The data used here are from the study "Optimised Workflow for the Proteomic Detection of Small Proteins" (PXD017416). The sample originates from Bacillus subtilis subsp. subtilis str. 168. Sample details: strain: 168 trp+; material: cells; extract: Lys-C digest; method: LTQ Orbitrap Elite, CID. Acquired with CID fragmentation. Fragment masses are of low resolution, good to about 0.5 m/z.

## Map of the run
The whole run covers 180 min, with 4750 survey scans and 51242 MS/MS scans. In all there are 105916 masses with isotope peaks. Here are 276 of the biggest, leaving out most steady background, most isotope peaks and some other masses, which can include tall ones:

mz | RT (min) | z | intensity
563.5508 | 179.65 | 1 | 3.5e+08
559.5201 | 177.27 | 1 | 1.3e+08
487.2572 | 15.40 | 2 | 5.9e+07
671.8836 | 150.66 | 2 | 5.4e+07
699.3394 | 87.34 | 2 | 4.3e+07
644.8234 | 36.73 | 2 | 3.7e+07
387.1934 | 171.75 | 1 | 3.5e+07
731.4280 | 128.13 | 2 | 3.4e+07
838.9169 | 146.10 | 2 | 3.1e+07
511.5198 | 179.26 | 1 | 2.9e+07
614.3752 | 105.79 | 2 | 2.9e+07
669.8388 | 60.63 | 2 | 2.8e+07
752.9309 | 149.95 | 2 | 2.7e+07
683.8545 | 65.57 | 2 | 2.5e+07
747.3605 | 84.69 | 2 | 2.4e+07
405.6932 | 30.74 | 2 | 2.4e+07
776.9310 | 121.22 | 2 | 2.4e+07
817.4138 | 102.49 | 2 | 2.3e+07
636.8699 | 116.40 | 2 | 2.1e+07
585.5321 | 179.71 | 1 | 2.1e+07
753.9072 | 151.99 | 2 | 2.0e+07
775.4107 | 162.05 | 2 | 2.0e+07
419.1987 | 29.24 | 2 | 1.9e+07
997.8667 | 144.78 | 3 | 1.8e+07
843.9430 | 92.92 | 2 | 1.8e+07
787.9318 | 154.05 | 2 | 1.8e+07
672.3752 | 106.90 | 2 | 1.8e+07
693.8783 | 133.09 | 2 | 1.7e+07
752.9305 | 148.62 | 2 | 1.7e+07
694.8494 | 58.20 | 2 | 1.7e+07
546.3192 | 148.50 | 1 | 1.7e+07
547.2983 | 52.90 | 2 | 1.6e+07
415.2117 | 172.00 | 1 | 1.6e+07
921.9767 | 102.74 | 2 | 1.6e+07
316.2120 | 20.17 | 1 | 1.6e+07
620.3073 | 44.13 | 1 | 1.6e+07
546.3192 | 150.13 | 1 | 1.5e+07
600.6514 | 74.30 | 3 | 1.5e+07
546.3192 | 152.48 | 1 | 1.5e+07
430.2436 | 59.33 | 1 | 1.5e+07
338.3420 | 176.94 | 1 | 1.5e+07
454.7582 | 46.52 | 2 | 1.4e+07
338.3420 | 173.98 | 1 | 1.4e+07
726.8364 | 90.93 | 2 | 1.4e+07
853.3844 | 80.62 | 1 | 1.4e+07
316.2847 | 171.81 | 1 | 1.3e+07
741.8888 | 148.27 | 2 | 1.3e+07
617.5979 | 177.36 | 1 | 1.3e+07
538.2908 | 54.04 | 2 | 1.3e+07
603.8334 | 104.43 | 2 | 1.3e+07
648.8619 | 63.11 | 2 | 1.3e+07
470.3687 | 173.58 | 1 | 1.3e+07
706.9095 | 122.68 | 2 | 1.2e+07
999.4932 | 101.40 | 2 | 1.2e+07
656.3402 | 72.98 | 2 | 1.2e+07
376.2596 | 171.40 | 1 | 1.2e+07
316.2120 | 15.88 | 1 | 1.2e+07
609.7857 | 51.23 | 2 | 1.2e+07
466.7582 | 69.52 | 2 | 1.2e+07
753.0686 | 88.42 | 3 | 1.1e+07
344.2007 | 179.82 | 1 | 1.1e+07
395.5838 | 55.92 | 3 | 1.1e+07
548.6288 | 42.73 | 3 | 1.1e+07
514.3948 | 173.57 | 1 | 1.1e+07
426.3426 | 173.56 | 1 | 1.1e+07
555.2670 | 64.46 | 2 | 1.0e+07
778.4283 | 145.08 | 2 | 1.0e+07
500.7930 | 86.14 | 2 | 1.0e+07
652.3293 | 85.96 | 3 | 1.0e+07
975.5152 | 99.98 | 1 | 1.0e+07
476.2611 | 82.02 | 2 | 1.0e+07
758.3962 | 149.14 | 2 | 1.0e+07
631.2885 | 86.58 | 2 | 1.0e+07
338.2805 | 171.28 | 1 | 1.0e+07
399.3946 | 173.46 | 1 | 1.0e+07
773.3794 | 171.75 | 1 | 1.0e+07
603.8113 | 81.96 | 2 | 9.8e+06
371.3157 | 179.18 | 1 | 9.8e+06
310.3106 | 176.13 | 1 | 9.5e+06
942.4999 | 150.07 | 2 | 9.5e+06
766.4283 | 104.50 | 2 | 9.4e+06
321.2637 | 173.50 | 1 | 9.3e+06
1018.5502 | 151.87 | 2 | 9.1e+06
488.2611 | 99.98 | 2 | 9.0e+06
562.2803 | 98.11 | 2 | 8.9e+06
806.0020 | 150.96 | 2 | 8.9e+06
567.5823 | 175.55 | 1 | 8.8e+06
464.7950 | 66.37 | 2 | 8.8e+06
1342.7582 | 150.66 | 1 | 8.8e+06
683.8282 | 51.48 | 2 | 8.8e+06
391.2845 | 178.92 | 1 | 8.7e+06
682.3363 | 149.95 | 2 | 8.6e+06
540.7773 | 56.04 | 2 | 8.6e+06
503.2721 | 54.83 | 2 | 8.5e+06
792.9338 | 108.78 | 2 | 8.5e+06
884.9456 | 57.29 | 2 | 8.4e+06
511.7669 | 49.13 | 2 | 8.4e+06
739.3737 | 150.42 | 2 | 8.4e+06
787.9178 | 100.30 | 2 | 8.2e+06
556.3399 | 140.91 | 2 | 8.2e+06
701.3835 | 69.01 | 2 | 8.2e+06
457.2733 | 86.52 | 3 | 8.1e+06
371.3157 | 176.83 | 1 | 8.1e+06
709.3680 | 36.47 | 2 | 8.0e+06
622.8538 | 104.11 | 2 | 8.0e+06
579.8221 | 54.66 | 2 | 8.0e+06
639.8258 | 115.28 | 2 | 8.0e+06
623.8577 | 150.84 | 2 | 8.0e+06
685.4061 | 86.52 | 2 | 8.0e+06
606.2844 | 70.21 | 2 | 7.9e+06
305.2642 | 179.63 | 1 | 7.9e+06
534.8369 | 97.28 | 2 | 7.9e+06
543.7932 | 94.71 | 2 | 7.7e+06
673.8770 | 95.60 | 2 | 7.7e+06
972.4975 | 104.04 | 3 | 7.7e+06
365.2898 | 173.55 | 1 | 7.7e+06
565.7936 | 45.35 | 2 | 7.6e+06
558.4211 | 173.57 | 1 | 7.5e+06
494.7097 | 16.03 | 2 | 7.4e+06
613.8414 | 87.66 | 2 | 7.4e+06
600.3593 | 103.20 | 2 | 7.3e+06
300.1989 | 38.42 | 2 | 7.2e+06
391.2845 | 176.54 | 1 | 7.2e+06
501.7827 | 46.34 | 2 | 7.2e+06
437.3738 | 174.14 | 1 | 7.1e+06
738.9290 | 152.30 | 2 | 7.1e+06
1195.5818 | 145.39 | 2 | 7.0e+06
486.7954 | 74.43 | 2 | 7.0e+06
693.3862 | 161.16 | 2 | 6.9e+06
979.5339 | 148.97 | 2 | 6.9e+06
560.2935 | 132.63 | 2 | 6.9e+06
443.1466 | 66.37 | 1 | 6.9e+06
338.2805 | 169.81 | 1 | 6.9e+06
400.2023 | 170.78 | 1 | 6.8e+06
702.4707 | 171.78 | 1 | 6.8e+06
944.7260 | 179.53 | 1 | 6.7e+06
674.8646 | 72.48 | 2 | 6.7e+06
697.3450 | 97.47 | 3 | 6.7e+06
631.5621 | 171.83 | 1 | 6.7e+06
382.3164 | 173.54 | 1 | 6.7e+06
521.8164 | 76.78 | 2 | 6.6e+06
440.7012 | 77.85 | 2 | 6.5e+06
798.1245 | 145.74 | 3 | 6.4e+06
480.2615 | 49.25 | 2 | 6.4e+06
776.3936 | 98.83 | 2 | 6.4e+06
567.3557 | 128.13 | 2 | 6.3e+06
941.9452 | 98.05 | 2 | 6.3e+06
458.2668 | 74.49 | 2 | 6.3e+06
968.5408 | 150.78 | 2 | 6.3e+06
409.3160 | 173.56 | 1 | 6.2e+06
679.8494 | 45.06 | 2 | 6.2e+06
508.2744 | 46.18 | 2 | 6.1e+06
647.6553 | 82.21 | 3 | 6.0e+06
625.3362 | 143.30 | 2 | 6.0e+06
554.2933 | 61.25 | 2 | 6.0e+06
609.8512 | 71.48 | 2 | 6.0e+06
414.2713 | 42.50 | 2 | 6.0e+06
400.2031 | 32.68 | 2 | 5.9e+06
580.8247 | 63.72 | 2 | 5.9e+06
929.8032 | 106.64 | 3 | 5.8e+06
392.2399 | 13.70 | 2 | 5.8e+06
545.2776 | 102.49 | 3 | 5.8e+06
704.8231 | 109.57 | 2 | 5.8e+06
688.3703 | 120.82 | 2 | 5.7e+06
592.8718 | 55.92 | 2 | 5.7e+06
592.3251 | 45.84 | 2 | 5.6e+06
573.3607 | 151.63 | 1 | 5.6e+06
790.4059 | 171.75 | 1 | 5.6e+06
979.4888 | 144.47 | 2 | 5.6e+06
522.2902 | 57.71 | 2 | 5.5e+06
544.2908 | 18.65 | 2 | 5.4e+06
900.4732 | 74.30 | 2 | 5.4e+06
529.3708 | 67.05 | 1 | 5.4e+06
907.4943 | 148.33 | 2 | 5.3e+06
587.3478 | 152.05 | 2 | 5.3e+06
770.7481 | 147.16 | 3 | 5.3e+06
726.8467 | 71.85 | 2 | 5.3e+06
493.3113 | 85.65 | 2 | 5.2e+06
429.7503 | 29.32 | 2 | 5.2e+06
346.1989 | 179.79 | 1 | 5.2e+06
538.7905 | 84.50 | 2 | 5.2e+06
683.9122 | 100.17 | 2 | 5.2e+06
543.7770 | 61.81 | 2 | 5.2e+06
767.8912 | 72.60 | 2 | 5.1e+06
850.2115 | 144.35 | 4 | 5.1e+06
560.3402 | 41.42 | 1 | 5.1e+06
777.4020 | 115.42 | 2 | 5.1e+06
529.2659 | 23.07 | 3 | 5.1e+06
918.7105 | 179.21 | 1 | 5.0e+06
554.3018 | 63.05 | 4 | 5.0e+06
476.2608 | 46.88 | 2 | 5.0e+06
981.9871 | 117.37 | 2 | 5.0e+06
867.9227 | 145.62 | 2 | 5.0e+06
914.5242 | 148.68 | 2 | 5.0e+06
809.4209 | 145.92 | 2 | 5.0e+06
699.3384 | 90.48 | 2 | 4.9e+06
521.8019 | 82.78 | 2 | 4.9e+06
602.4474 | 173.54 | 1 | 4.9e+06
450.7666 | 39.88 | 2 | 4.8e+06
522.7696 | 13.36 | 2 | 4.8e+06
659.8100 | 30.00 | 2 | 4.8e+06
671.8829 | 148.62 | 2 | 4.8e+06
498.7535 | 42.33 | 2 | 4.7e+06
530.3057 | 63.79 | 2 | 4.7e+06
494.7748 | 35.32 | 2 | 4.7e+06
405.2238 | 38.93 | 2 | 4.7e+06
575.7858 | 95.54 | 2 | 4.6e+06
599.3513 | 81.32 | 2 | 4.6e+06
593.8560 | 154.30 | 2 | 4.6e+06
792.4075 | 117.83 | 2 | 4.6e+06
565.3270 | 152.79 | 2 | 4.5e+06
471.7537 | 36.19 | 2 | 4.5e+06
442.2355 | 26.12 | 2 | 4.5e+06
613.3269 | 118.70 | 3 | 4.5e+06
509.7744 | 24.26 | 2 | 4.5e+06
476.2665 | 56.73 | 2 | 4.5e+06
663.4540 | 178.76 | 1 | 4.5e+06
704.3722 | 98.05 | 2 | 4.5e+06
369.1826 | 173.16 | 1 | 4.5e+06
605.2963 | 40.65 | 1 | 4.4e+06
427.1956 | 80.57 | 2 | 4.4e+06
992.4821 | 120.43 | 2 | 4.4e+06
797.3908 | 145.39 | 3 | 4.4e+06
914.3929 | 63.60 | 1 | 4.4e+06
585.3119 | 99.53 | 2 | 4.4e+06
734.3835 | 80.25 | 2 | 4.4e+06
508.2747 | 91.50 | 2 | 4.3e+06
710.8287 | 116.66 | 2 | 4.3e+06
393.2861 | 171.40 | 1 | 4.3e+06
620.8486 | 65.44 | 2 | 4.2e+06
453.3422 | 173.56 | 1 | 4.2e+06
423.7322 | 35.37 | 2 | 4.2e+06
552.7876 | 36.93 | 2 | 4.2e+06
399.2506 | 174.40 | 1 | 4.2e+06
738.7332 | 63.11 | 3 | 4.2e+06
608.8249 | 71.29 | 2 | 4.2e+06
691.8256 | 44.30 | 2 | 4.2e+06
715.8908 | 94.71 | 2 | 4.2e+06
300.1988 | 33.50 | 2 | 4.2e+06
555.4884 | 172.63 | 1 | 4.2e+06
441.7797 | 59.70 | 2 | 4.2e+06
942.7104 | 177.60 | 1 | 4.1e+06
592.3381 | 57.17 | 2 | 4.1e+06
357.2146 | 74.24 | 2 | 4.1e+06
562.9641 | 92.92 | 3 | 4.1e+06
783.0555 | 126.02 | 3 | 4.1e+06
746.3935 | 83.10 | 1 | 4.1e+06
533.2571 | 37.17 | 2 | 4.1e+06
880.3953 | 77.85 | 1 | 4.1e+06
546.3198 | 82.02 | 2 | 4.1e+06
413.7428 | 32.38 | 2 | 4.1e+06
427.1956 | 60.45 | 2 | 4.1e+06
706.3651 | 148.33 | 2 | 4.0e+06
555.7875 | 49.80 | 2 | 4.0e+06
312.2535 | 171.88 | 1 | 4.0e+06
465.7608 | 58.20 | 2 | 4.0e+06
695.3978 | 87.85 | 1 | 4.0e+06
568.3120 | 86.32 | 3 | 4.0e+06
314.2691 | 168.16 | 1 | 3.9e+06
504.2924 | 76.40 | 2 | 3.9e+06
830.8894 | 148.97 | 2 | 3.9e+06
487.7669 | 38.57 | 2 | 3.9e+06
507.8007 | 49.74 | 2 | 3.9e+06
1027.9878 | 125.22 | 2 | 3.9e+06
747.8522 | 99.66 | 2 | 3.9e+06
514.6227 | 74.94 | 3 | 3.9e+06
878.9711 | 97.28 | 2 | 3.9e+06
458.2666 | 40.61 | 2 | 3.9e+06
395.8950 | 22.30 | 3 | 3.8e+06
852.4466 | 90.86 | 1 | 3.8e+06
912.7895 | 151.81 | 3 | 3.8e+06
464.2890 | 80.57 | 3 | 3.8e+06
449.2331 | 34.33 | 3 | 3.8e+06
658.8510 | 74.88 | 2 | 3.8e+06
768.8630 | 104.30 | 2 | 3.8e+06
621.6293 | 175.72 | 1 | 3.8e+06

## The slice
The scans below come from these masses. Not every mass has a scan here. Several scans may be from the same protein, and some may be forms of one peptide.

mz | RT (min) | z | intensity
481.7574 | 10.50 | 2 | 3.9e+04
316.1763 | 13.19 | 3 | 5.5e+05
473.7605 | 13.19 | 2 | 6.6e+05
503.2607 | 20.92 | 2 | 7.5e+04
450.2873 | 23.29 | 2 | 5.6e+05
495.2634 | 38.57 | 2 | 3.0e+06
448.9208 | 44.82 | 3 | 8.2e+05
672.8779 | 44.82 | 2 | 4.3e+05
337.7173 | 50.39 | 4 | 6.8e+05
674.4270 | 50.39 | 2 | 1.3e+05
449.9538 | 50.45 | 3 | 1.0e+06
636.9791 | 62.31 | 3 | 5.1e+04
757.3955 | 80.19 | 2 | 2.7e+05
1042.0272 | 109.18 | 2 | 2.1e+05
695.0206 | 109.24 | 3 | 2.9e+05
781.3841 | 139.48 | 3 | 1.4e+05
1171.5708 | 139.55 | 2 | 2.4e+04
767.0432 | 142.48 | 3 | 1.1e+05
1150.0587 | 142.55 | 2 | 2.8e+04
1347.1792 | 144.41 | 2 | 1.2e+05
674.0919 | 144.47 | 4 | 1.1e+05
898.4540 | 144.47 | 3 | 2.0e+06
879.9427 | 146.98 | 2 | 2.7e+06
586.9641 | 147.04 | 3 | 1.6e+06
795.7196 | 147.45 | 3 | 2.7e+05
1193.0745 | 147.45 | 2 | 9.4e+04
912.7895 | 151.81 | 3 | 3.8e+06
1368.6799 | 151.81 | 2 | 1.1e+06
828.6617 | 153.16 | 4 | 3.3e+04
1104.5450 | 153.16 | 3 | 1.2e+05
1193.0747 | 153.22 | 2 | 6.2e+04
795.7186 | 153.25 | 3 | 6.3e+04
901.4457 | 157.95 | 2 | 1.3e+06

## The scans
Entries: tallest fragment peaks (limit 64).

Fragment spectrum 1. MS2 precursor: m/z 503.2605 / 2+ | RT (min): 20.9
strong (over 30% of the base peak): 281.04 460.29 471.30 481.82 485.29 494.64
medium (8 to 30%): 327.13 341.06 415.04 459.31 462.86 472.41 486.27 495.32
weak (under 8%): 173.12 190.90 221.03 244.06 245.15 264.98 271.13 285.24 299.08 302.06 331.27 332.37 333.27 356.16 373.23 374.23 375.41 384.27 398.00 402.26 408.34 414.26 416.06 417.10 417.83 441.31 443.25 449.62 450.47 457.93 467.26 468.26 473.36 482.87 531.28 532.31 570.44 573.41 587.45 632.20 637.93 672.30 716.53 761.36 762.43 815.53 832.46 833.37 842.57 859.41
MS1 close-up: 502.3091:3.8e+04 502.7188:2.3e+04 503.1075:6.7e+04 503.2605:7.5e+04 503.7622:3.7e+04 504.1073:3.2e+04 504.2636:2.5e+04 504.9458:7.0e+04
Labelled peaks: y5 (587.45), y6 (716.53), y7 (815.53), b5 (632.20), b7-NH3 (842.57), parent-H2O 2+ (494.64)
Peptide: [+43.0058]-M[+15.9949]VEGRLNK
ID confidence: likely, 75%

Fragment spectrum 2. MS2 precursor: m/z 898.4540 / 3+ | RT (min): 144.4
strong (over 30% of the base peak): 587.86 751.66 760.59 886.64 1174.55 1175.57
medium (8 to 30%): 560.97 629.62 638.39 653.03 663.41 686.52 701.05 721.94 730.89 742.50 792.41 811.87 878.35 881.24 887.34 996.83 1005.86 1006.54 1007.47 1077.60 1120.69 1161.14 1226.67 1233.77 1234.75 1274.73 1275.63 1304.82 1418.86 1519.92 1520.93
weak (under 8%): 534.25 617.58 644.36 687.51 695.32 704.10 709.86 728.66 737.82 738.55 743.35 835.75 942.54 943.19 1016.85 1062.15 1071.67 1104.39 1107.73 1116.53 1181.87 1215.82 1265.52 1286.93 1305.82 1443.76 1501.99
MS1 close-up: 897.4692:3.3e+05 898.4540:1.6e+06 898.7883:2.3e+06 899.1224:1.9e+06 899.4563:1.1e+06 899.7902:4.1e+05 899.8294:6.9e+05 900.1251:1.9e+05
Labelled peaks: y5 (534.25), y6 (663.41), y7 (792.41), y9 (1006.54), y10 (1077.60), y11 (1174.55), y11 2+ (587.86), y12 (1275.63), y12 2+ (638.39), y13 2+ (695.32), y14 2+ (730.89), y19 2+ (1005.86), y20 2+ (1062.15), y21 3+ (742.50), b10 (1120.69), b10 2+ (560.97), b11 (1233.77), b11 2+ (617.58), b12 (1304.82), b12 2+ (653.03), b13 (1418.86), b14 (1519.92), b14 2+ (760.59), b22 2+ (1181.87), y12-H2O 2+ (629.62), y13-H2O 2+ (686.52), y14-NH3 (1443.76), y14-H2O 2+ (721.94), b7-NH3 (738.55), b11-H2O (1215.82), b13-H2O 2+ (701.05), b14-H2O 2+ (751.66), b18-H2O 2+ (942.54), b20-H2O 2+ (1071.67), y9 iso1 (1007.47), y11 iso1 (1175.57), b11 iso1 (1234.75), b12 iso1 (1305.82), b14 iso1 (1520.93)
Peptide: ELLNTLADHLLANTPADVEEAMGQK
ID confidence: near certain, 99%

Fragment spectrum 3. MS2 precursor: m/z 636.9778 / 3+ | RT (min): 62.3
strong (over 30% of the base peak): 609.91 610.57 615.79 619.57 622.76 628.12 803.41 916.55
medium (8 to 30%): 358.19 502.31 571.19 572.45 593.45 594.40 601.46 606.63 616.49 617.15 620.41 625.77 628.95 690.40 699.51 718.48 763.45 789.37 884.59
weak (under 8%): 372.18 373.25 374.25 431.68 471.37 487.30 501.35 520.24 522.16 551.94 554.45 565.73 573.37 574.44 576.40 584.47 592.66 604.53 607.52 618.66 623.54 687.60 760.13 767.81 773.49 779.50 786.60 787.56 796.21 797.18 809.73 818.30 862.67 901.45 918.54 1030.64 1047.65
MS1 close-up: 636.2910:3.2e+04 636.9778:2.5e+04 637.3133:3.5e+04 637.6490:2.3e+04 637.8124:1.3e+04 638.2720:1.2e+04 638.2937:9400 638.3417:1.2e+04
Labelled peaks: y4 (502.31), y5 (616.49), y6 (763.45), b4 (571.19), b6 (789.37), b7 (918.54), b5 or y12-NH3 2+ (718.48)
Peptide: [+43.0058]-RQENFAEEVM[+15.9949]NQVKK
ID confidence: long shot, 35%

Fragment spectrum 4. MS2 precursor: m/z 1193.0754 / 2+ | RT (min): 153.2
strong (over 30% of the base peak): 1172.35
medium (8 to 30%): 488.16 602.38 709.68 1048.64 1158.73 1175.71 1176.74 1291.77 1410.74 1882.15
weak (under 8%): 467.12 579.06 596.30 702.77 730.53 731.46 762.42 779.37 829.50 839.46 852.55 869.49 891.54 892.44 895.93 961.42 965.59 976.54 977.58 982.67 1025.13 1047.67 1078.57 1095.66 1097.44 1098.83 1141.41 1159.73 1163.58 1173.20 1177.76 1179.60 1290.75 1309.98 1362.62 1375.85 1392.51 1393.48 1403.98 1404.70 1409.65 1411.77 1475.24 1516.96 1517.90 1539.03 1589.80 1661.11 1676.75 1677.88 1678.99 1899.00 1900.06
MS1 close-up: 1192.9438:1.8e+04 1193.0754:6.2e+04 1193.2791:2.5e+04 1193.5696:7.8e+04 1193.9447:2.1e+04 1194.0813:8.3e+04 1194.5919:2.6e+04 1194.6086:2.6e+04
Labelled peaks: y4 (488.16), y5 (602.38), y6 (730.53), y7 (829.50), y8 (976.54), y9 (1047.67), y10 (1175.71), y11 (1290.75), y13 (1516.96), b4 (596.30), b6 (869.49), b7 (982.67), b8 (1095.66), b11 (1409.65), y10-NH3 (1158.73), b8-NH3 (1078.57), y8 iso1 (977.58), y10-NH3 iso1 (1159.73), y10 iso1 (1176.74)
Peptide: [+43.0058]-FFEEIC[+57.0215]LLDQAFVKNPDEK
ID confidence: very likely, 85%

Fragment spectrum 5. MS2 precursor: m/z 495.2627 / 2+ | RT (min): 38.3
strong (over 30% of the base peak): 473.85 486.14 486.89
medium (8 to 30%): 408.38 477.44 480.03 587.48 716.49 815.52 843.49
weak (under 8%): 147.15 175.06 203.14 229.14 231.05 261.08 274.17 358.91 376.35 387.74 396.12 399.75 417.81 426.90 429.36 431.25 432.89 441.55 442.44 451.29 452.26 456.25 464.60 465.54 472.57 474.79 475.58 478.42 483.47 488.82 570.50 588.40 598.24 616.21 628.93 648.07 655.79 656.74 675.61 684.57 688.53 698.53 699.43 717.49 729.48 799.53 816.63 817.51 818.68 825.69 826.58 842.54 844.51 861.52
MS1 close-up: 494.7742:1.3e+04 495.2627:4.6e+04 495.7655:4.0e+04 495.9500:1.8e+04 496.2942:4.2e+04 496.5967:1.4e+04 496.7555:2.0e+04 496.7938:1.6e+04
Labelled peaks: y2 (261.08), y5 (587.48), y6 (716.49), y6 2+ (358.91), y7 (815.52), y7 2+ (408.38), b1 (175.06), b2 (274.17), b6 (729.48), b7 (843.49), y6-H2O (698.53), y6-NH3 (699.43), b5-H2O (598.24), parent-H2O 2+ (486.14), y6 iso1 (717.49), y7 iso1 (816.63), b7 iso1 (844.51)
Peptide: [+43.0058]-MVEGRLNK
ID confidence: very likely, 90%

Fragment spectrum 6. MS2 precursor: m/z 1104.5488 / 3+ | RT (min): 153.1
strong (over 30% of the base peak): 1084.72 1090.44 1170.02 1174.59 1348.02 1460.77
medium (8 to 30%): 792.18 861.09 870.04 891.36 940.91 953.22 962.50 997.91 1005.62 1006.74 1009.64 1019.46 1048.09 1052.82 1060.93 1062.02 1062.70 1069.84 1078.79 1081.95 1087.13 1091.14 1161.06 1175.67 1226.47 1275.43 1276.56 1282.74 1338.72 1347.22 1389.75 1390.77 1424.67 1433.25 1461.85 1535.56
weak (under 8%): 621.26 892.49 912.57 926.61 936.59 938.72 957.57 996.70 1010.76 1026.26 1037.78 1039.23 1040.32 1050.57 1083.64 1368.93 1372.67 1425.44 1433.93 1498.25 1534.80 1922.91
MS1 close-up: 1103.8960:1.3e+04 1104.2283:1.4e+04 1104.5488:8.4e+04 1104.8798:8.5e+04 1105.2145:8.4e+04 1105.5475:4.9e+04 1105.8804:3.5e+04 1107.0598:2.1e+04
Relative to scan 2, the neutral mass is about 618.28 Da heavier. The peaks in common include scan 2's y7, y11, y12 and y19 2+. Moved by the same mass, divided by the ion's charge: that scan's b10 2+ to 870.04 (b15 2+ here), b11 2+ to 926.61 (b16 2+ here), b12 to 1922.91 (b17 here), b12 2+ to 962.50 (b17 2+ here), b14 2+ to 1069.84 (b19 2+ here).
Labelled peaks: y7 (792.18), y8 (891.36), y11 (1174.59), y12 (1275.43), y14 (1460.77), y17 2+ (912.57), y19 2+ (1005.62), y22 2+ (1170.02), y23 2+ (1226.47), y24 2+ (1282.74), y25 2+ (1347.22), y28 2+ (1534.80), b15 2+ (870.04), b16 2+ (926.61), b17 (1922.91), b17 2+ (962.50), b18 2+ (1019.46), b19 2+ (1069.84), y13-NH3 (1372.67), y19-H2O 2+ (996.70), b8-NH3 (957.57), b15-H2O 2+ (861.09), b17-H2O 2+ (953.22), y13 or b25 2+ (1389.75), y8 iso1 (892.49), y11 iso1 (1175.67), y12 iso1 (1276.56), y14 iso1 (1461.85)
Peptide: NEGFK[+43.0058]ELLNTLADHLLANTPADVEEAMGQK
ID confidence: likely, 70%
Alternatives: [+43.0058]-NEGFKELLNTLADHLLANTPADVEEAMGQK - long shot, 15%
The fragments leave the site open.

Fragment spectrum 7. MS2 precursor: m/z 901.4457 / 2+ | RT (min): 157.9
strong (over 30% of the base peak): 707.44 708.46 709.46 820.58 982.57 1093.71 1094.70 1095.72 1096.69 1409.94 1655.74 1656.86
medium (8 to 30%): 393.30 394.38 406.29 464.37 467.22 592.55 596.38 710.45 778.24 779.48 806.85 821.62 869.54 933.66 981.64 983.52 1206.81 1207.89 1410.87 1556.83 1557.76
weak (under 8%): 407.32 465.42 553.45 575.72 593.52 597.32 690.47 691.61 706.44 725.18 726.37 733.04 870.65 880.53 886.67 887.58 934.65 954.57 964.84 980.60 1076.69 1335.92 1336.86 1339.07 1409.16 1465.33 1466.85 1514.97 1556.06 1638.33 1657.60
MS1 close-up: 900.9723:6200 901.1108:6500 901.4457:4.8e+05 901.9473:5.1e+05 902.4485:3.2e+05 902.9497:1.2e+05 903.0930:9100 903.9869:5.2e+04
Against scan 4, this peptide measures about 583.26 Da lighter. Recurring here: that scan's b4, b6, b7, b8 and b11. Shifted by that mass: scan 4's y8 to 393.30 (y3 here), y9 to 464.37 (y4 here), y10 to 592.55 (y5 here), y11 to 707.44 (y6 here), y13 to 933.66 (y8 here).
Labelled peaks: y3 (393.30), y4 (464.37), y5 (592.55), y6 (707.44), y7 (820.58), y8 (933.66), y9 (1093.71), y10 (1206.81), y11 (1335.92), y12 2+ (733.04), y13 2+ (806.85), b3 (467.22), b4 (596.38), b6 (869.54), b7 (982.57), b8 (1095.72), b11 (1409.94), b12 (1556.83), y6-NH3 (690.47), y9-NH3 (1076.69), a7 (954.57), y3 iso1 (394.38), y4 iso1 (465.42), y5 iso1 (593.52), b4 iso1 (597.32), y6 iso1 (708.46), y7 iso1 (821.62), b6 iso1 (870.65), y8 iso1 (934.65), b7 iso1 (983.52), y9 iso1 (1094.70), b8 iso1 (1096.69), y11 iso1 (1336.86), b11 iso1 (1410.87), b12 iso1 (1557.76)
Peptide: [+43.0058]-FFEEIC[+57.0215]LLDQAFVK
ID confidence: very likely, 90%

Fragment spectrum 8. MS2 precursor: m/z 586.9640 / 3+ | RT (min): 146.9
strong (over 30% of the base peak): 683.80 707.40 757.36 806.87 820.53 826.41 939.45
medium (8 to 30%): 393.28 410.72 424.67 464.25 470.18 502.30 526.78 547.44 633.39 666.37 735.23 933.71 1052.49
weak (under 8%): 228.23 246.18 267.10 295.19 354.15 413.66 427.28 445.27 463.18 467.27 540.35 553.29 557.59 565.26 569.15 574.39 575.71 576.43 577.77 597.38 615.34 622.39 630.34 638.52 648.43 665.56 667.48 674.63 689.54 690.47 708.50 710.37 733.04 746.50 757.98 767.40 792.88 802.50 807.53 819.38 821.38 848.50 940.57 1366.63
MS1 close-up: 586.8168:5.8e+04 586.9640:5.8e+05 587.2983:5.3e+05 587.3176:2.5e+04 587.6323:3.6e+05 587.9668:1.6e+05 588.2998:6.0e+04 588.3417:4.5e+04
Compared with scan 7, the neutral mass is about 43.01 Da lighter. Shared peaks include that scan's y3, y4, y6, y7, y8 and y12 2+. Shifted by that mass: that scan's b4 to 553.29, b6 to 826.41, b7 to 939.45, b8 to 1052.49, b11 to 1366.63.
Labelled peaks: y2 (246.18), y3 (393.28), y4 (464.25), y6 (707.40), y7 (820.53), y7 2+ (410.72), y8 (933.71), y8 2+ (467.27), y9 2+ (547.44), y12 2+ (733.04), b2 (295.19), b4 (553.29), b5 (666.37), b6 (826.41), b7 (939.45), b7 2+ (470.18), b8 (1052.49), b8 2+ (526.78), b11 (1366.63), b11 2+ (683.80), b12 2+ (757.36), y2-H2O (228.23), y5-H2O (574.39), y7-H2O (802.50), a2 (267.10), b13 2+ or y13 2+ (806.87), b5 iso1 (667.48), y6 iso1 (708.50), y7 iso1 (821.38), b7 iso1 (940.57)
Peptide: FFEEIC[+57.0215]LLDQAFVK
ID confidence: near certain, 99%

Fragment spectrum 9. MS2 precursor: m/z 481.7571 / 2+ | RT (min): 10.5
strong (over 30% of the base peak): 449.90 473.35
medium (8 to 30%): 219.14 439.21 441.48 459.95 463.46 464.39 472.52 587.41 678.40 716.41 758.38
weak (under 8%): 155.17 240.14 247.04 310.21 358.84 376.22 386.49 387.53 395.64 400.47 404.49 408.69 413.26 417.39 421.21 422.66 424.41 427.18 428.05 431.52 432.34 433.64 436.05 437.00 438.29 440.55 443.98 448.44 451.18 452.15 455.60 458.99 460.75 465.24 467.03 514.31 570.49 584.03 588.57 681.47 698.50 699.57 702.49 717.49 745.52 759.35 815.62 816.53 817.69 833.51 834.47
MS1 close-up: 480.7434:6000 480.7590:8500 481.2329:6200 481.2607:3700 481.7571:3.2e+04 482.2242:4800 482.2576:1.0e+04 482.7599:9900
Against scan 5, this peptide measures about 27.01 Da lighter. The peaks in common include that scan's y5 and y6. Moved by the same mass: scan 5's b6 to 702.49, b7 to 816.53.
Labelled peaks: y5 (587.41), y6 (716.41), b3 (376.22), b6 (702.49), b7 (816.53), y6-H2O (698.50), a2 (219.14), y5 iso1 (588.57), y6 iso1 (717.49), b7 iso1 (817.69)
Peptide: M[+15.9949]VEGRLNK
ID confidence: near certain, 98%

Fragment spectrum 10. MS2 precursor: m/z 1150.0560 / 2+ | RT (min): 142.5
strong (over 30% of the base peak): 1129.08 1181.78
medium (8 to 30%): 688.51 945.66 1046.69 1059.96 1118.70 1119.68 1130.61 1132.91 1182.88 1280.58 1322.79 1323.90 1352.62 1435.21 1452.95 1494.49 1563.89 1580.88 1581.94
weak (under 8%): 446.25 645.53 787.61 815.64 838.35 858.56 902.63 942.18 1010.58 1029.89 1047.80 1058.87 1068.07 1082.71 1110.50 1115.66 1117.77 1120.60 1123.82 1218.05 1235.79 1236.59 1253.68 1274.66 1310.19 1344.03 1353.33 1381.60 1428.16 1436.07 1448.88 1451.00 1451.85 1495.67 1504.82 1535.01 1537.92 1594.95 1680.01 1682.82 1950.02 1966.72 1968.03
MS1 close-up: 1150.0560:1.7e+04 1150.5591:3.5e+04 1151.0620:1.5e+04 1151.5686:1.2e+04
Labelled peaks: y4 (446.25), y6 (688.51), y7 (787.61), y8 (858.56), y9 (945.66), y10 (1046.69), y12 (1322.79), y13 (1451.85), y14 (1580.88), y15 (1680.01), b11 (1253.68), b16 (1682.82), y14-NH3 (1563.89), b11-NH3 (1236.59), b18-NH3 (1950.02), y10 iso1 (1047.80), y14 iso1 (1581.94)
Peptide: MENGSTVEEYITSAVAK[+43.0058]IGEK
ID confidence: very likely, 85%

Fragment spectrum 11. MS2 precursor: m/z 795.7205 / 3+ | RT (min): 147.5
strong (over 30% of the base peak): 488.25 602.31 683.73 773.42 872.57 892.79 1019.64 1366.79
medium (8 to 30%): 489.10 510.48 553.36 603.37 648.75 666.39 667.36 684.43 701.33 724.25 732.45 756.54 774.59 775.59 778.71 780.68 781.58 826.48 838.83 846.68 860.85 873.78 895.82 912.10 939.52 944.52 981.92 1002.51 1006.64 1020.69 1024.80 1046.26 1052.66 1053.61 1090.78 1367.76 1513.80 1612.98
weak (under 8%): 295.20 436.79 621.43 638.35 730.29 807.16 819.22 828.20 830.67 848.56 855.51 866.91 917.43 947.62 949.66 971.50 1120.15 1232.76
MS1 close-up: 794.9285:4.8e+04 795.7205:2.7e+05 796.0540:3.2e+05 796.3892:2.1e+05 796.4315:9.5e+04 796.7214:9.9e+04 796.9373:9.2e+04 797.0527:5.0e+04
Relative to scan 8, the neutral mass is about 626.27 Da heavier. The peaks in common include that scan's b2, b4, b5, b6, b7, b8, b11 and b11 2+. Moved by the same mass, divided by the ion's charge: scan 8's y2 to 872.57 (y7 here), y3 to 1019.64 (y8 here), y4 to 1090.78 (y9 here), y7 2+ to 724.25 (y12 2+ here), y8 2+ to 780.68 (y13 2+ here).
Labelled peaks: y4 (488.25), y5 (602.31), y6 (773.42), y7 (872.57), y7 2+ (436.79), y8 (1019.64), y8 2+ (510.48), y9 (1090.78), y12 2+ (724.25), y13 2+ (780.68), y14 2+ (860.85), y15 2+ (917.43), y16 2+ (981.92), y17 2+ (1046.26), b2 (295.20), b4 (553.36), b5 (666.39), b6 (826.48), b7 (939.52), b8 (1052.66), b11 (1366.79), b11 2+ (683.73), b12 (1513.80), b13 (1612.98), b13 2+ (807.16), b14 2+ (892.79), b15 2+ (949.66), y6-NH3 (756.54), y7-NH3 (855.51), y8-NH3 (1002.51), a5 (638.35), b10 2+ or y16-H2O 3+ (648.75), y4 iso1 (489.10), y5 iso1 (603.37), y6 iso1 (774.59), y8 iso1 (1020.69), b8 iso1 (1053.61), b11 iso1 (1367.76)
Peptide: FFEEIC[+57.0215]LLDQAFVK[+43.0058]NPDEK
ID confidence: very likely, 90%

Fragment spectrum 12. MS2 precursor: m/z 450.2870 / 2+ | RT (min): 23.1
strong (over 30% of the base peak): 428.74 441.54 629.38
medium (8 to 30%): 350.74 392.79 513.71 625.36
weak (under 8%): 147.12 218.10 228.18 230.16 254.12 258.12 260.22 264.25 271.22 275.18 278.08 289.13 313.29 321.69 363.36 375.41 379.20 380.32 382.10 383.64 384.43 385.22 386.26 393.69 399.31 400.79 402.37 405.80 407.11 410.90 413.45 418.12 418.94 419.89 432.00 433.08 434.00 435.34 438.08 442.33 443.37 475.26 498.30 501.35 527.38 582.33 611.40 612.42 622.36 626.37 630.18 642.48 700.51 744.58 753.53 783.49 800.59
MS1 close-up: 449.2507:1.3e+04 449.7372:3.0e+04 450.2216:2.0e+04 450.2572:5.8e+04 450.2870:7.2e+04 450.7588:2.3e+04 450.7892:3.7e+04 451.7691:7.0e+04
Labelled peaks: y3 (289.13), y4 (402.37), y5 (501.35), y6 (629.38), y7 2+ (400.79), b3 (399.31), b5 (611.40), b7 (753.53), y6-NH3 (612.42), y7-NH3 (783.49), b2-NH3 (254.12), parent-H2O 2+ (441.54), y6 iso1 (630.18)
Peptide: VK[+43.0058]QVIAAK
ID confidence: likely, 75%
Alternatives: [+43.0058]-VKQVIAAK - long shot, 15%
The fragments leave the site open.

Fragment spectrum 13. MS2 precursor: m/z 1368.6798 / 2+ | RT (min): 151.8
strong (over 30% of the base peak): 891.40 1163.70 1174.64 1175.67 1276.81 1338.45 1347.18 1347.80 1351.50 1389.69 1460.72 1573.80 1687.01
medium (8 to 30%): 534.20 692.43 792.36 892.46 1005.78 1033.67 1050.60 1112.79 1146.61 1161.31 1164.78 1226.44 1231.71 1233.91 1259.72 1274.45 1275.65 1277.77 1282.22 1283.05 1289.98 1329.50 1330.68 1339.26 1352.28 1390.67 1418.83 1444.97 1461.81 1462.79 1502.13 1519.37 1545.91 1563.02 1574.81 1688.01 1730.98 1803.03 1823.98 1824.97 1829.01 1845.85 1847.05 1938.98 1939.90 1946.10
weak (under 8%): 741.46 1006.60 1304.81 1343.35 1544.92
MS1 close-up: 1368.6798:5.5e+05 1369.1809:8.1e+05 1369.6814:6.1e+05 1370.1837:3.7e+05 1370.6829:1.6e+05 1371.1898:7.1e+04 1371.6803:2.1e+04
Compared with scan 2, this peptide measures about 43.00 Da heavier. Shared peaks include that scan's y5, y7, y11, y12 and y19 2+. Moved by the same mass: scan 2's b10 to 1163.70, b11 to 1276.81, b12 to 1347.80, b14 to 1563.02.
Labelled peaks: y5 (534.20), y7 (792.36), y8 (891.40), y11 (1174.64), y12 (1275.65), y13 (1389.69), y14 (1460.72), y15 (1573.80), y16 (1687.01), y17 (1823.98), y18 (1938.98), y19 2+ (1005.78), y21 2+ (1112.79), y23 2+ (1226.44), b9 (1050.60), b10 (1163.70), b11 (1276.81), b12 (1347.80), b14 (1563.02), b16 (1730.98), b17 (1845.85), b23 2+ (1231.71), b9-NH3 (1033.67), b10-NH3 (1146.61), b11-NH3 (1259.72), b14-H2O (1544.92), b14-NH3 (1545.91), b17-NH3 (1829.01), y8 iso1 (892.46), b10 iso1 (1164.78), y11 iso1 (1175.67), b11 iso1 (1277.77), y13 iso1 (1390.67), y15 iso1 (1574.81), y16 iso1 (1688.01), y17 iso1 (1824.97), b17 iso1 (1847.05), y18 iso1 (1939.90)
Peptide: [+43.0058]-ELLNTLADHLLANTPADVEEAMGQK
ID confidence: likely, 65%

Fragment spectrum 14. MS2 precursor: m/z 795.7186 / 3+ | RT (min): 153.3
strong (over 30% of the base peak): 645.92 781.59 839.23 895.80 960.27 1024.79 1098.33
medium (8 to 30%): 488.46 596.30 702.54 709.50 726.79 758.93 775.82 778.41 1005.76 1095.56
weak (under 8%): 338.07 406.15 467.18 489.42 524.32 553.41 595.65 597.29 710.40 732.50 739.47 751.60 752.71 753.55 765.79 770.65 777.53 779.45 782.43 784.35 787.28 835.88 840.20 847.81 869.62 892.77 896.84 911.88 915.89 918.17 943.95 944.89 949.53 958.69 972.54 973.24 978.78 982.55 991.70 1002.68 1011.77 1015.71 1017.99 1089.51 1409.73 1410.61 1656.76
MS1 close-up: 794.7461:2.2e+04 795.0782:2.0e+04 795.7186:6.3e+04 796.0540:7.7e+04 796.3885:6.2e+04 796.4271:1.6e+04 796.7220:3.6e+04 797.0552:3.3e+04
The same neutral mass as scan 4, at another charge and at about the same time. Recurring here: scan 4's b4, b6, b7, b8, b11 and y4.
Labelled peaks: y4 (488.46), y9 2+ (524.32), y11 2+ (645.92), y12 2+ (702.54), y13 2+ (758.93), y14 2+ (839.23), y15 2+ (895.80), y16 2+ (960.27), y17 2+ (1024.79), y18 2+ (1098.33), b2 (338.07), b3 (467.18), b4 (596.30), b5 (709.50), b6 (869.62), b7 (982.55), b8 (1095.56), b11 (1409.73), b14 2+ (892.77), b15 2+ (949.53), y8-H2O (958.69), y18-H2O 3+ or y18-NH3 3+ (726.79), y4 iso1 (489.42), b4 iso1 (597.29), b5 iso1 (710.40), b11 iso1 (1410.61)
Peptide: [+43.0058]-FFEEIC[+57.0215]LLDQAFVKNPDEK
ID confidence: very likely, 85%

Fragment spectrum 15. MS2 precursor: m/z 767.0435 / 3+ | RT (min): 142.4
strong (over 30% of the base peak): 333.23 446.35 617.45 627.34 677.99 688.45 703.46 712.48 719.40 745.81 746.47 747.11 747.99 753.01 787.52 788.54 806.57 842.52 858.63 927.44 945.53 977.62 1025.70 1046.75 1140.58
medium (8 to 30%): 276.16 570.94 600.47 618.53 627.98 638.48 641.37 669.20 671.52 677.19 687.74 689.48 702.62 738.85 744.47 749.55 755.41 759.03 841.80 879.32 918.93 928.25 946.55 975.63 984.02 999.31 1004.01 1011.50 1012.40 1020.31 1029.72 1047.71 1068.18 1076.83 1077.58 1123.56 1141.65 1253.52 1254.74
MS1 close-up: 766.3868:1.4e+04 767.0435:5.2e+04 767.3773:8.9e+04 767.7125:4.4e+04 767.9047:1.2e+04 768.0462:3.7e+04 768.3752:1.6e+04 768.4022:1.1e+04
Same neutral mass as scan 10, in a different charge state and at about the same time. The peaks in common include scan 10's b11, y4, y6, y7, y8, y9 and y10.
Labelled peaks: y2 (276.16), y3 (333.23), y4 (446.35), y5 (617.45), y6 (688.45), y7 (787.52), y8 (858.63), y9 (945.53), y10 (1046.75), y19 2+ (1020.31), b7 (719.40), b9 (977.62), b10 (1140.58), b10 2+ (570.94), b11 (1253.52), b11 2+ (627.34), b12 2+ (677.99), b15 2+ (806.57), b17 2+ (927.44), b18 2+ (984.02), y5-NH3 (600.47), b13-H2O 2+ (712.48), b14-H2O 2+ (747.99), b20-H2O 2+ (1068.18), y5 iso1 (618.53), y6 iso1 (689.48), y7 iso1 (788.54), y9 iso1 (946.55), y10 iso1 (1047.71), b10 iso1 (1141.65)
Peptide: MENGSTVEEYITSAVAK[+43.0058]IGEK
ID confidence: very likely, 90%

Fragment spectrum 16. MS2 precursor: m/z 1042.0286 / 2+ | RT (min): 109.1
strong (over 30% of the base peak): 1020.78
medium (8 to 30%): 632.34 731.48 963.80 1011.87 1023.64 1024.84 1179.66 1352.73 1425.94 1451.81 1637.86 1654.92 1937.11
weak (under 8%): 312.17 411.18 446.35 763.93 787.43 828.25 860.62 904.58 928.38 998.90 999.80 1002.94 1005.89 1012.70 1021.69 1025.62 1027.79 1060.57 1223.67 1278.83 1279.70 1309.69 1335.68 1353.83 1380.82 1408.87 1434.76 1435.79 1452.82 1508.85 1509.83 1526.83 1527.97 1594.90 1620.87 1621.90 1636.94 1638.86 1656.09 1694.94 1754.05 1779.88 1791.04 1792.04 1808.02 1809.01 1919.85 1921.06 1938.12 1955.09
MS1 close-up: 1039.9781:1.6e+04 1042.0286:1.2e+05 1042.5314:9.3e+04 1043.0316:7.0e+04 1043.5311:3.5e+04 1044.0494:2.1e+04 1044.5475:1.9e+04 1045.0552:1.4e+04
Labelled peaks: y4 (446.35), y6 (632.34), y7 (731.48), y8 (860.62), y9 (1023.64), y10 (1179.66), y11 (1278.83), y12 (1425.94), y13 (1526.83), y13 2+ (763.93), y14 (1654.92), y14 2+ (828.25), y15 (1754.05), y17 2+ (963.80), b8 (904.58), b9 (1060.57), b10 (1223.67), b11 (1352.73), b12 (1451.81), b14 (1637.86), b15 (1694.94), b16 (1808.02), b17 (1937.11), y12-NH3 (1408.87), y14-H2O (1636.94), b3-H2O (312.17), b4-H2O (411.18), b7-H2O (787.43), b11-NH3 (1335.68), b12-NH3 (1434.76), b14-NH3 (1620.87), b16-NH3 (1791.04), a16 (1779.88), y11 iso1 (1279.70), b11 iso1 (1353.83), b12-NH3 iso1 (1435.79), b12 iso1 (1452.82), y13 iso1 (1527.97), b14-NH3 iso1 (1621.90), b14 iso1 (1638.86), y14 iso1 (1656.09), b16-NH3 iso1 (1792.04), b16 iso1 (1809.01), b17 iso1 (1938.12)
Peptide: [+43.0058]-NATVQTFVRYEVGEGIEK
ID confidence: very likely, 90%

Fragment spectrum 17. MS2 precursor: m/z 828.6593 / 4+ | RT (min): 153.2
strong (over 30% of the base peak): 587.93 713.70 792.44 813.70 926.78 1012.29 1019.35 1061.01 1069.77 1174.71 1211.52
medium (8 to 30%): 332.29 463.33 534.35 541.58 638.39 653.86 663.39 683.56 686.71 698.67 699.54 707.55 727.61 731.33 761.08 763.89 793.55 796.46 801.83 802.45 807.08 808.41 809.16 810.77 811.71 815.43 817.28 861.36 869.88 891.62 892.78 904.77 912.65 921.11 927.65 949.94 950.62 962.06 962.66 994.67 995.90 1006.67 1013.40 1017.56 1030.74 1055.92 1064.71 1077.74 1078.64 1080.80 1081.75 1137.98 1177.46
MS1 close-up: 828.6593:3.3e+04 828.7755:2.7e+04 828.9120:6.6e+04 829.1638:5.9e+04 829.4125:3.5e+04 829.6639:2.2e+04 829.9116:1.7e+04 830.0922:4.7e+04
Compared with scan 2, the neutral mass is about 618.27 Da heavier. The peaks in common include scan 2's y5, y6, y7, y9, y10, y11, y11 2+ and y12 2+. Shifted by that mass, divided by the ion's charge: scan 2's b11 2+ to 926.78 (b16 2+ here), b14 2+ to 1069.77 (b19 2+ here).
Labelled peaks: y3 (332.29), y4 (463.33), y5 (534.35), y6 (663.39), y7 (792.44), y8 (891.62), y9 (1006.67), y10 (1077.74), y11 (1174.71), y11 2+ (587.93), y12 2+ (638.39), y17 2+ (912.65), b14 2+ (813.70), b16 2+ (926.78), b18 2+ (1019.35), b19 2+ (1069.77), b19 3+ (713.70), b22 2+ (1211.52), y7 iso1 (793.55), y8 iso1 (892.78), y10 iso1 (1078.64)
Peptide: [+43.0058]-NEGFKELLNTLADHLLANTPADVEEAMGQK
ID confidence: likely, 80%
Alternatives: NEGFK[+43.0058]ELLNTLADHLLANTPADVEEAMGQK - long shot, 5%
The fragments leave the site open.

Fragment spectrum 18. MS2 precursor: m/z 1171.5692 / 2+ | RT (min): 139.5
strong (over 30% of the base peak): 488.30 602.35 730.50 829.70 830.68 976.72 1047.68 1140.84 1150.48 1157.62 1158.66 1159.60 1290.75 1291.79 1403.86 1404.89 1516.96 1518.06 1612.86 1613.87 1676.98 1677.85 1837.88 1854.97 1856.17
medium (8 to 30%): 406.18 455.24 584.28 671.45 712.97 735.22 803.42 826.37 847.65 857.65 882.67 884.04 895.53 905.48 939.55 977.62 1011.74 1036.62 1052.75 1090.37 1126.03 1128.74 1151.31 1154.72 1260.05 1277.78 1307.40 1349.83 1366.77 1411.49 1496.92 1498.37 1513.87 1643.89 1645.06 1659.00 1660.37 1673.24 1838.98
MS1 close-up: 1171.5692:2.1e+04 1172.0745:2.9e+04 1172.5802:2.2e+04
Relative to scan 14, this peptide measures about 43.01 Da lighter. Shared peaks include that scan's y4 and y15 2+. Shifted by that mass: that scan's b6 to 826.37, b7 to 939.55, b8 to 1052.75, b11 to 1366.77.
Labelled peaks: y4 (488.30), y5 (602.35), y6 (730.50), y7 (829.70), y8 (976.72), y9 (1047.68), y11 (1290.75), y12 (1403.86), y13 (1516.96), y14 (1676.98), y15 2+ (895.53), b6 (826.37), b7 (939.55), b8 (1052.75), b11 (1366.77), b12 (1513.87), b13 (1612.86), b15 (1854.97), y14-H2O (1659.00), b3-H2O (406.18), b10-H2O (1277.78), y8 iso1 (977.62), y11 iso1 (1291.79), y12 iso1 (1404.89), y13 iso1 (1518.06), b13 iso1 (1613.87), y14 iso1 (1677.85), b15 iso1 (1856.17)
Peptide: FFEEIC[+57.0215]LLDQAFVKNPDEK
ID confidence: near certain, 99%

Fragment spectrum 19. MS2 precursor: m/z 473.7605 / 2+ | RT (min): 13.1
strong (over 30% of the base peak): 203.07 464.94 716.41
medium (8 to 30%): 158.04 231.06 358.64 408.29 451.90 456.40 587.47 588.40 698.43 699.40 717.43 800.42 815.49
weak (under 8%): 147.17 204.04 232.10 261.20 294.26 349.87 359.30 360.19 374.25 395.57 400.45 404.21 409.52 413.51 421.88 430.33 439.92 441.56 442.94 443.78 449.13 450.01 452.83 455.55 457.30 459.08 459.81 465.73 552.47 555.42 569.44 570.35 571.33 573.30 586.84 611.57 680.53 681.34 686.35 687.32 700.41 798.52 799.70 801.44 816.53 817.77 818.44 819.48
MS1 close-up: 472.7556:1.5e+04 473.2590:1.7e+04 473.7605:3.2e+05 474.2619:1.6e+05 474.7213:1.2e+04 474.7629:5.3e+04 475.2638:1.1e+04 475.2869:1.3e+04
Relative to scan 9, the neutral mass is about 15.99 Da lighter. Shared peaks include that scan's y5 and y6. Shifted by that mass: scan 9's b3 to 360.19, b6 to 686.35, b7 to 800.42.
Labelled peaks: y1 (147.17), y2 (261.20), y3 (374.25), y5 (587.47), y6 (716.41), y6 2+ (358.64), y7 (815.49), y7 2+ (408.29), b2 (231.06), b3 (360.19), b5 (573.30), b6 (686.35), b7 (800.42), y5-NH3 (570.35), y6-H2O (698.43), y6-NH3 (699.40), y7-NH3 (798.52), a2 (203.07), parent-H2O 2+ (464.94), y5-NH3 iso1 (571.33), y5 iso1 (588.40), b6 iso1 (687.32), y6-NH3 iso1 (700.41), y6 iso1 (717.43), b7 iso1 (801.44), y7 iso1 (816.53)
Peptide: MVEGRLNK
ID confidence: near certain, 99%

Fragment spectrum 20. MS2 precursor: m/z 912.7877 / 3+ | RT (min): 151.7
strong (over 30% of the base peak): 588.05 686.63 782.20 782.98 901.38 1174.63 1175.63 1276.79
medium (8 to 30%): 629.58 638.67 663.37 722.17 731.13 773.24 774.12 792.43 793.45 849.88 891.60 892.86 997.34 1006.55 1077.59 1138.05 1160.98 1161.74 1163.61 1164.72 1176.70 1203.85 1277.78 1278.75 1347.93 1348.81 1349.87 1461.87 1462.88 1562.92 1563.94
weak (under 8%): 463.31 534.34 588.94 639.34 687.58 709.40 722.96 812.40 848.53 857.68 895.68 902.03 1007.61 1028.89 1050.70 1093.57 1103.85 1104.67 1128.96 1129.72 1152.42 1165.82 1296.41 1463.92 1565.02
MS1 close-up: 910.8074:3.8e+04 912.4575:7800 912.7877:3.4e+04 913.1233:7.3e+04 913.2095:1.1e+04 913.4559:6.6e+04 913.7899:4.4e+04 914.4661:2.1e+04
Compared with scan 2, this peptide measures about 43.00 Da heavier. The peaks in common include that scan's y6, y7, y9, y10, y11, y11 2+, y12 2+ and y14 2+. Moved by the same mass: that scan's b10 to 1163.61, b11 to 1276.79, b12 to 1347.93, b13 to 1461.87, b14 to 1562.92.
Labelled peaks: y4 (463.31), y5 (534.34), y6 (663.37), y7 (792.43), y8 (891.60), y9 (1006.55), y10 (1077.59), y11 (1174.63), y11 2+ (588.05), y12 2+ (638.67), y14 2+ (731.13), b9 (1050.70), b10 (1163.61), b11 (1276.79), b12 (1347.93), b13 (1461.87), b14 (1562.92), b14 2+ (782.20), b21 2+ (1138.05), y12-H2O 2+ (629.58), y13-H2O 2+ (686.63), b6-H2O (709.40), b8-H2O (895.68), b14-H2O 2+ (773.24), y7 iso1 (793.45), y9 iso1 (1007.61), y11 iso1 (1175.63), b11 iso1 (1277.78), b12 iso1 (1348.81), b13 iso1 (1462.88), b14 iso1 (1563.94)
Peptide: [+43.0058]-ELLNTLADHLLANTPADVEEAMGQK
ID confidence: likely, 70%

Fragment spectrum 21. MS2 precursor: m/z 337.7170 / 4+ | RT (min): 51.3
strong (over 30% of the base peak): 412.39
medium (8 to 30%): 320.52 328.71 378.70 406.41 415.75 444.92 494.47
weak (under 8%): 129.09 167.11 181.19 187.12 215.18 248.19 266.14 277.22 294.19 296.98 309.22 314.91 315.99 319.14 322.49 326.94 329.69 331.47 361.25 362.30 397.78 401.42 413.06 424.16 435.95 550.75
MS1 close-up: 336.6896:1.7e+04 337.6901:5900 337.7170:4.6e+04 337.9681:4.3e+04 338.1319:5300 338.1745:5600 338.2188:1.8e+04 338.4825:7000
Labelled peaks: y2 (248.19), y3 (361.25), y9 3+ (378.70), y10 3+ (412.39), b5 2+ (320.52), b7 2+ (444.92), b7 3+ (296.98), b8 2+ (494.47), y10-H2O 3+ (406.41), y3 iso1 (362.30)
Peptide: ITLRRFTVLTK
ID confidence: very likely, 95%

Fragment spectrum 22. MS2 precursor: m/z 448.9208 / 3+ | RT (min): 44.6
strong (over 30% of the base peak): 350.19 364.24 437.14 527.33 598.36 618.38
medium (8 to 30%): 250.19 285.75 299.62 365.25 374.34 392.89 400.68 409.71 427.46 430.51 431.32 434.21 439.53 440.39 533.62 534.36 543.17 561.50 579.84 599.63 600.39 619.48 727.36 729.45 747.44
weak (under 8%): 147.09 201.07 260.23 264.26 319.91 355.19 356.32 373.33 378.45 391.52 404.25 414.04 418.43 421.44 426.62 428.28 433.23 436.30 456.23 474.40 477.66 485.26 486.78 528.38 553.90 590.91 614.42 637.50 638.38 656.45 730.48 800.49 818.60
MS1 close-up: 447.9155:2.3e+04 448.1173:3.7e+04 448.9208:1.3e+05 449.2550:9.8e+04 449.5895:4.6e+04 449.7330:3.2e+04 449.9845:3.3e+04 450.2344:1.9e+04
Labelled peaks: y1 (147.09), y2 (260.23), y3 (373.33), y4 (474.40), y5 (561.50), y6 (618.38), y7 (747.44), y7 2+ (374.34), y8 (818.60), y8 2+ (409.71), y11 2+ (579.84), y12 2+ (637.50), b4 (456.23), b5 (527.33), b5 2+ (264.26), b6 (598.36), b6 2+ (299.62), b7 (727.36), b7 2+ (364.24), b8 2+ (392.89), b10 2+ (486.78), b11 2+ (543.17), y7-H2O (729.45), y8-H2O (800.49), b9-H2O 2+ (427.46), b11-H2O 2+ (534.36), b5 iso1 (528.38), y6 iso1 (619.48), y7-H2O iso1 (730.48)
Peptide: ADRIAAEGSTLIK
ID confidence: near certain, 99%

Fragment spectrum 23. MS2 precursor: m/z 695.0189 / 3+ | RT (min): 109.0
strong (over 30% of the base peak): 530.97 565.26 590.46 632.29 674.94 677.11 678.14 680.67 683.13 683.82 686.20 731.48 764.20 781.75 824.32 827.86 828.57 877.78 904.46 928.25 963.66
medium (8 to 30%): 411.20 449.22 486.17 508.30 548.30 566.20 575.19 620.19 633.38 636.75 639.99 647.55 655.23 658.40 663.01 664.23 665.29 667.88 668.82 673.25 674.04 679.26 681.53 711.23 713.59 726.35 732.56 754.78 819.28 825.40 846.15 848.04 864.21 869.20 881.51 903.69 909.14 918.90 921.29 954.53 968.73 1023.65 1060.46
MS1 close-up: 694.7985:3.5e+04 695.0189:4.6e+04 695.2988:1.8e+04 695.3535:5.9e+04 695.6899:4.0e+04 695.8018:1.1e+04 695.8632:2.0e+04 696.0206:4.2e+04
Same neutral mass as scan 16, at another charge and at about the same time. Recurring here: scan 16's b9, y6, y7, y9, y13 2+, y14 2+ and y17 2+.
Labelled peaks: y5 (575.19), y6 (632.29), y7 (731.48), y9 (1023.65), y10 2+ (590.46), y11 2+ (639.99), y12 2+ (713.59), y13 2+ (764.20), y14 2+ (827.86), y15 2+ (877.78), y16 2+ (928.25), y17 2+ (963.66), b6 (658.40), b9 (1060.46), b9 2+ (530.97), b11 2+ (677.11), b12 2+ (726.35), b15 2+ (848.04), b4-H2O (411.20), b8 or b16 2+ (904.46), y6 iso1 (633.38), y7 iso1 (732.56)
Peptide: [+43.0058]-NATVQTFVRYEVGEGIEK
ID confidence: likely, 80%

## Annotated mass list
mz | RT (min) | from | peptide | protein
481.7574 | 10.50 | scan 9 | M[+15.9949]VEGRLNK | tsf
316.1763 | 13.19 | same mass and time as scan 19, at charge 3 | MVEGRLNK | tsf
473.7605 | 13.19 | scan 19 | MVEGRLNK | tsf
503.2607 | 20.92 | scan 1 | [+43.0058]-M[+15.9949]VEGRLNK (uncertain) | tsf, if the peptide is right
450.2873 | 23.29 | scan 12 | VK[+43.0058]QVIAAK (site uncertain) | tsf
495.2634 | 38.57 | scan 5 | [+43.0058]-MVEGRLNK | tsf
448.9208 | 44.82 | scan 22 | ADRIAAEGSTLIK | tsf
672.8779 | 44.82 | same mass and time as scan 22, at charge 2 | ADRIAAEGSTLIK | tsf
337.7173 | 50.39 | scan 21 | ITLRRFTVLTK | tsf
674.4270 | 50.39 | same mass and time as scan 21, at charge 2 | ITLRRFTVLTK | tsf
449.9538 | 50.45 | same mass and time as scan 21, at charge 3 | ITLRRFTVLTK | tsf
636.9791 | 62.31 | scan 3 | [+43.0058]-RQENFAEEVM[+15.9949]NQVKK (only a guess) | tsf, if the peptide is right
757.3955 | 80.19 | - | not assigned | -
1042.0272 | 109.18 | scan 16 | [+43.0058]-NATVQTFVRYEVGEGIEK | tsf
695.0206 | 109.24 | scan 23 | [+43.0058]-NATVQTFVRYEVGEGIEK (uncertain) | tsf, if the peptide is right
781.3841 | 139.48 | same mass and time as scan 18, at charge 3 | FFEEIC[+57.0215]LLDQAFVKNPDEK | tsf
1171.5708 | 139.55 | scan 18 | FFEEIC[+57.0215]LLDQAFVKNPDEK | tsf
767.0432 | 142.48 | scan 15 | MENGSTVEEYITSAVAK[+43.0058]IGEK | tsf
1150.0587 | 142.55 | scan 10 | MENGSTVEEYITSAVAK[+43.0058]IGEK | tsf
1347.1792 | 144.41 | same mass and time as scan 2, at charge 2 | ELLNTLADHLLANTPADVEEAMGQK | tsf
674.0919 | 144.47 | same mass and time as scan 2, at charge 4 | ELLNTLADHLLANTPADVEEAMGQK | tsf
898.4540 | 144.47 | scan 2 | ELLNTLADHLLANTPADVEEAMGQK | tsf
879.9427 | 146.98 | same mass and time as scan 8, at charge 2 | FFEEIC[+57.0215]LLDQAFVK | tsf
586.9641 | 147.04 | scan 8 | FFEEIC[+57.0215]LLDQAFVK | tsf
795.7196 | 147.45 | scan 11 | FFEEIC[+57.0215]LLDQAFVK[+43.0058]NPDEK | tsf
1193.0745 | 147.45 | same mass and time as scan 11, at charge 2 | FFEEIC[+57.0215]LLDQAFVK[+43.0058]NPDEK | tsf
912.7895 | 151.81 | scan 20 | [+43.0058]-ELLNTLADHLLANTPADVEEAMGQK (uncertain) | tsf, if the peptide is right
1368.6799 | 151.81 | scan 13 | [+43.0058]-ELLNTLADHLLANTPADVEEAMGQK (uncertain) | tsf, if the peptide is right
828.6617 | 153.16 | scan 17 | [+43.0058]-NEGFKELLNTLADHLLANTPADVEEAMGQK (site uncertain) | tsf
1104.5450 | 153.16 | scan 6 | NEGFK[+43.0058]ELLNTLADHLLANTPADVEEAMGQK (site uncertain) | tsf
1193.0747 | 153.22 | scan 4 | [+43.0058]-FFEEIC[+57.0215]LLDQAFVKNPDEK | tsf
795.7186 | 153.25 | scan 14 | [+43.0058]-FFEEIC[+57.0215]LLDQAFVKNPDEK | tsf
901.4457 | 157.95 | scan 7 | [+43.0058]-FFEEIC[+57.0215]LLDQAFVK | tsf

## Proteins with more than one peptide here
- Scans 2, 4, 5, 6, 7, 8, 9, 10, 11, 12, 14, 15, 16, 17, 18, 19, 21 and 22: 10 peptides of Elongation factor Ts (tsf, P80700). These scans cover residues 52-64, 85-146 and 226-278 of its 293 residues. Scans 1, 3, 13, 20 and 23 may belong here too.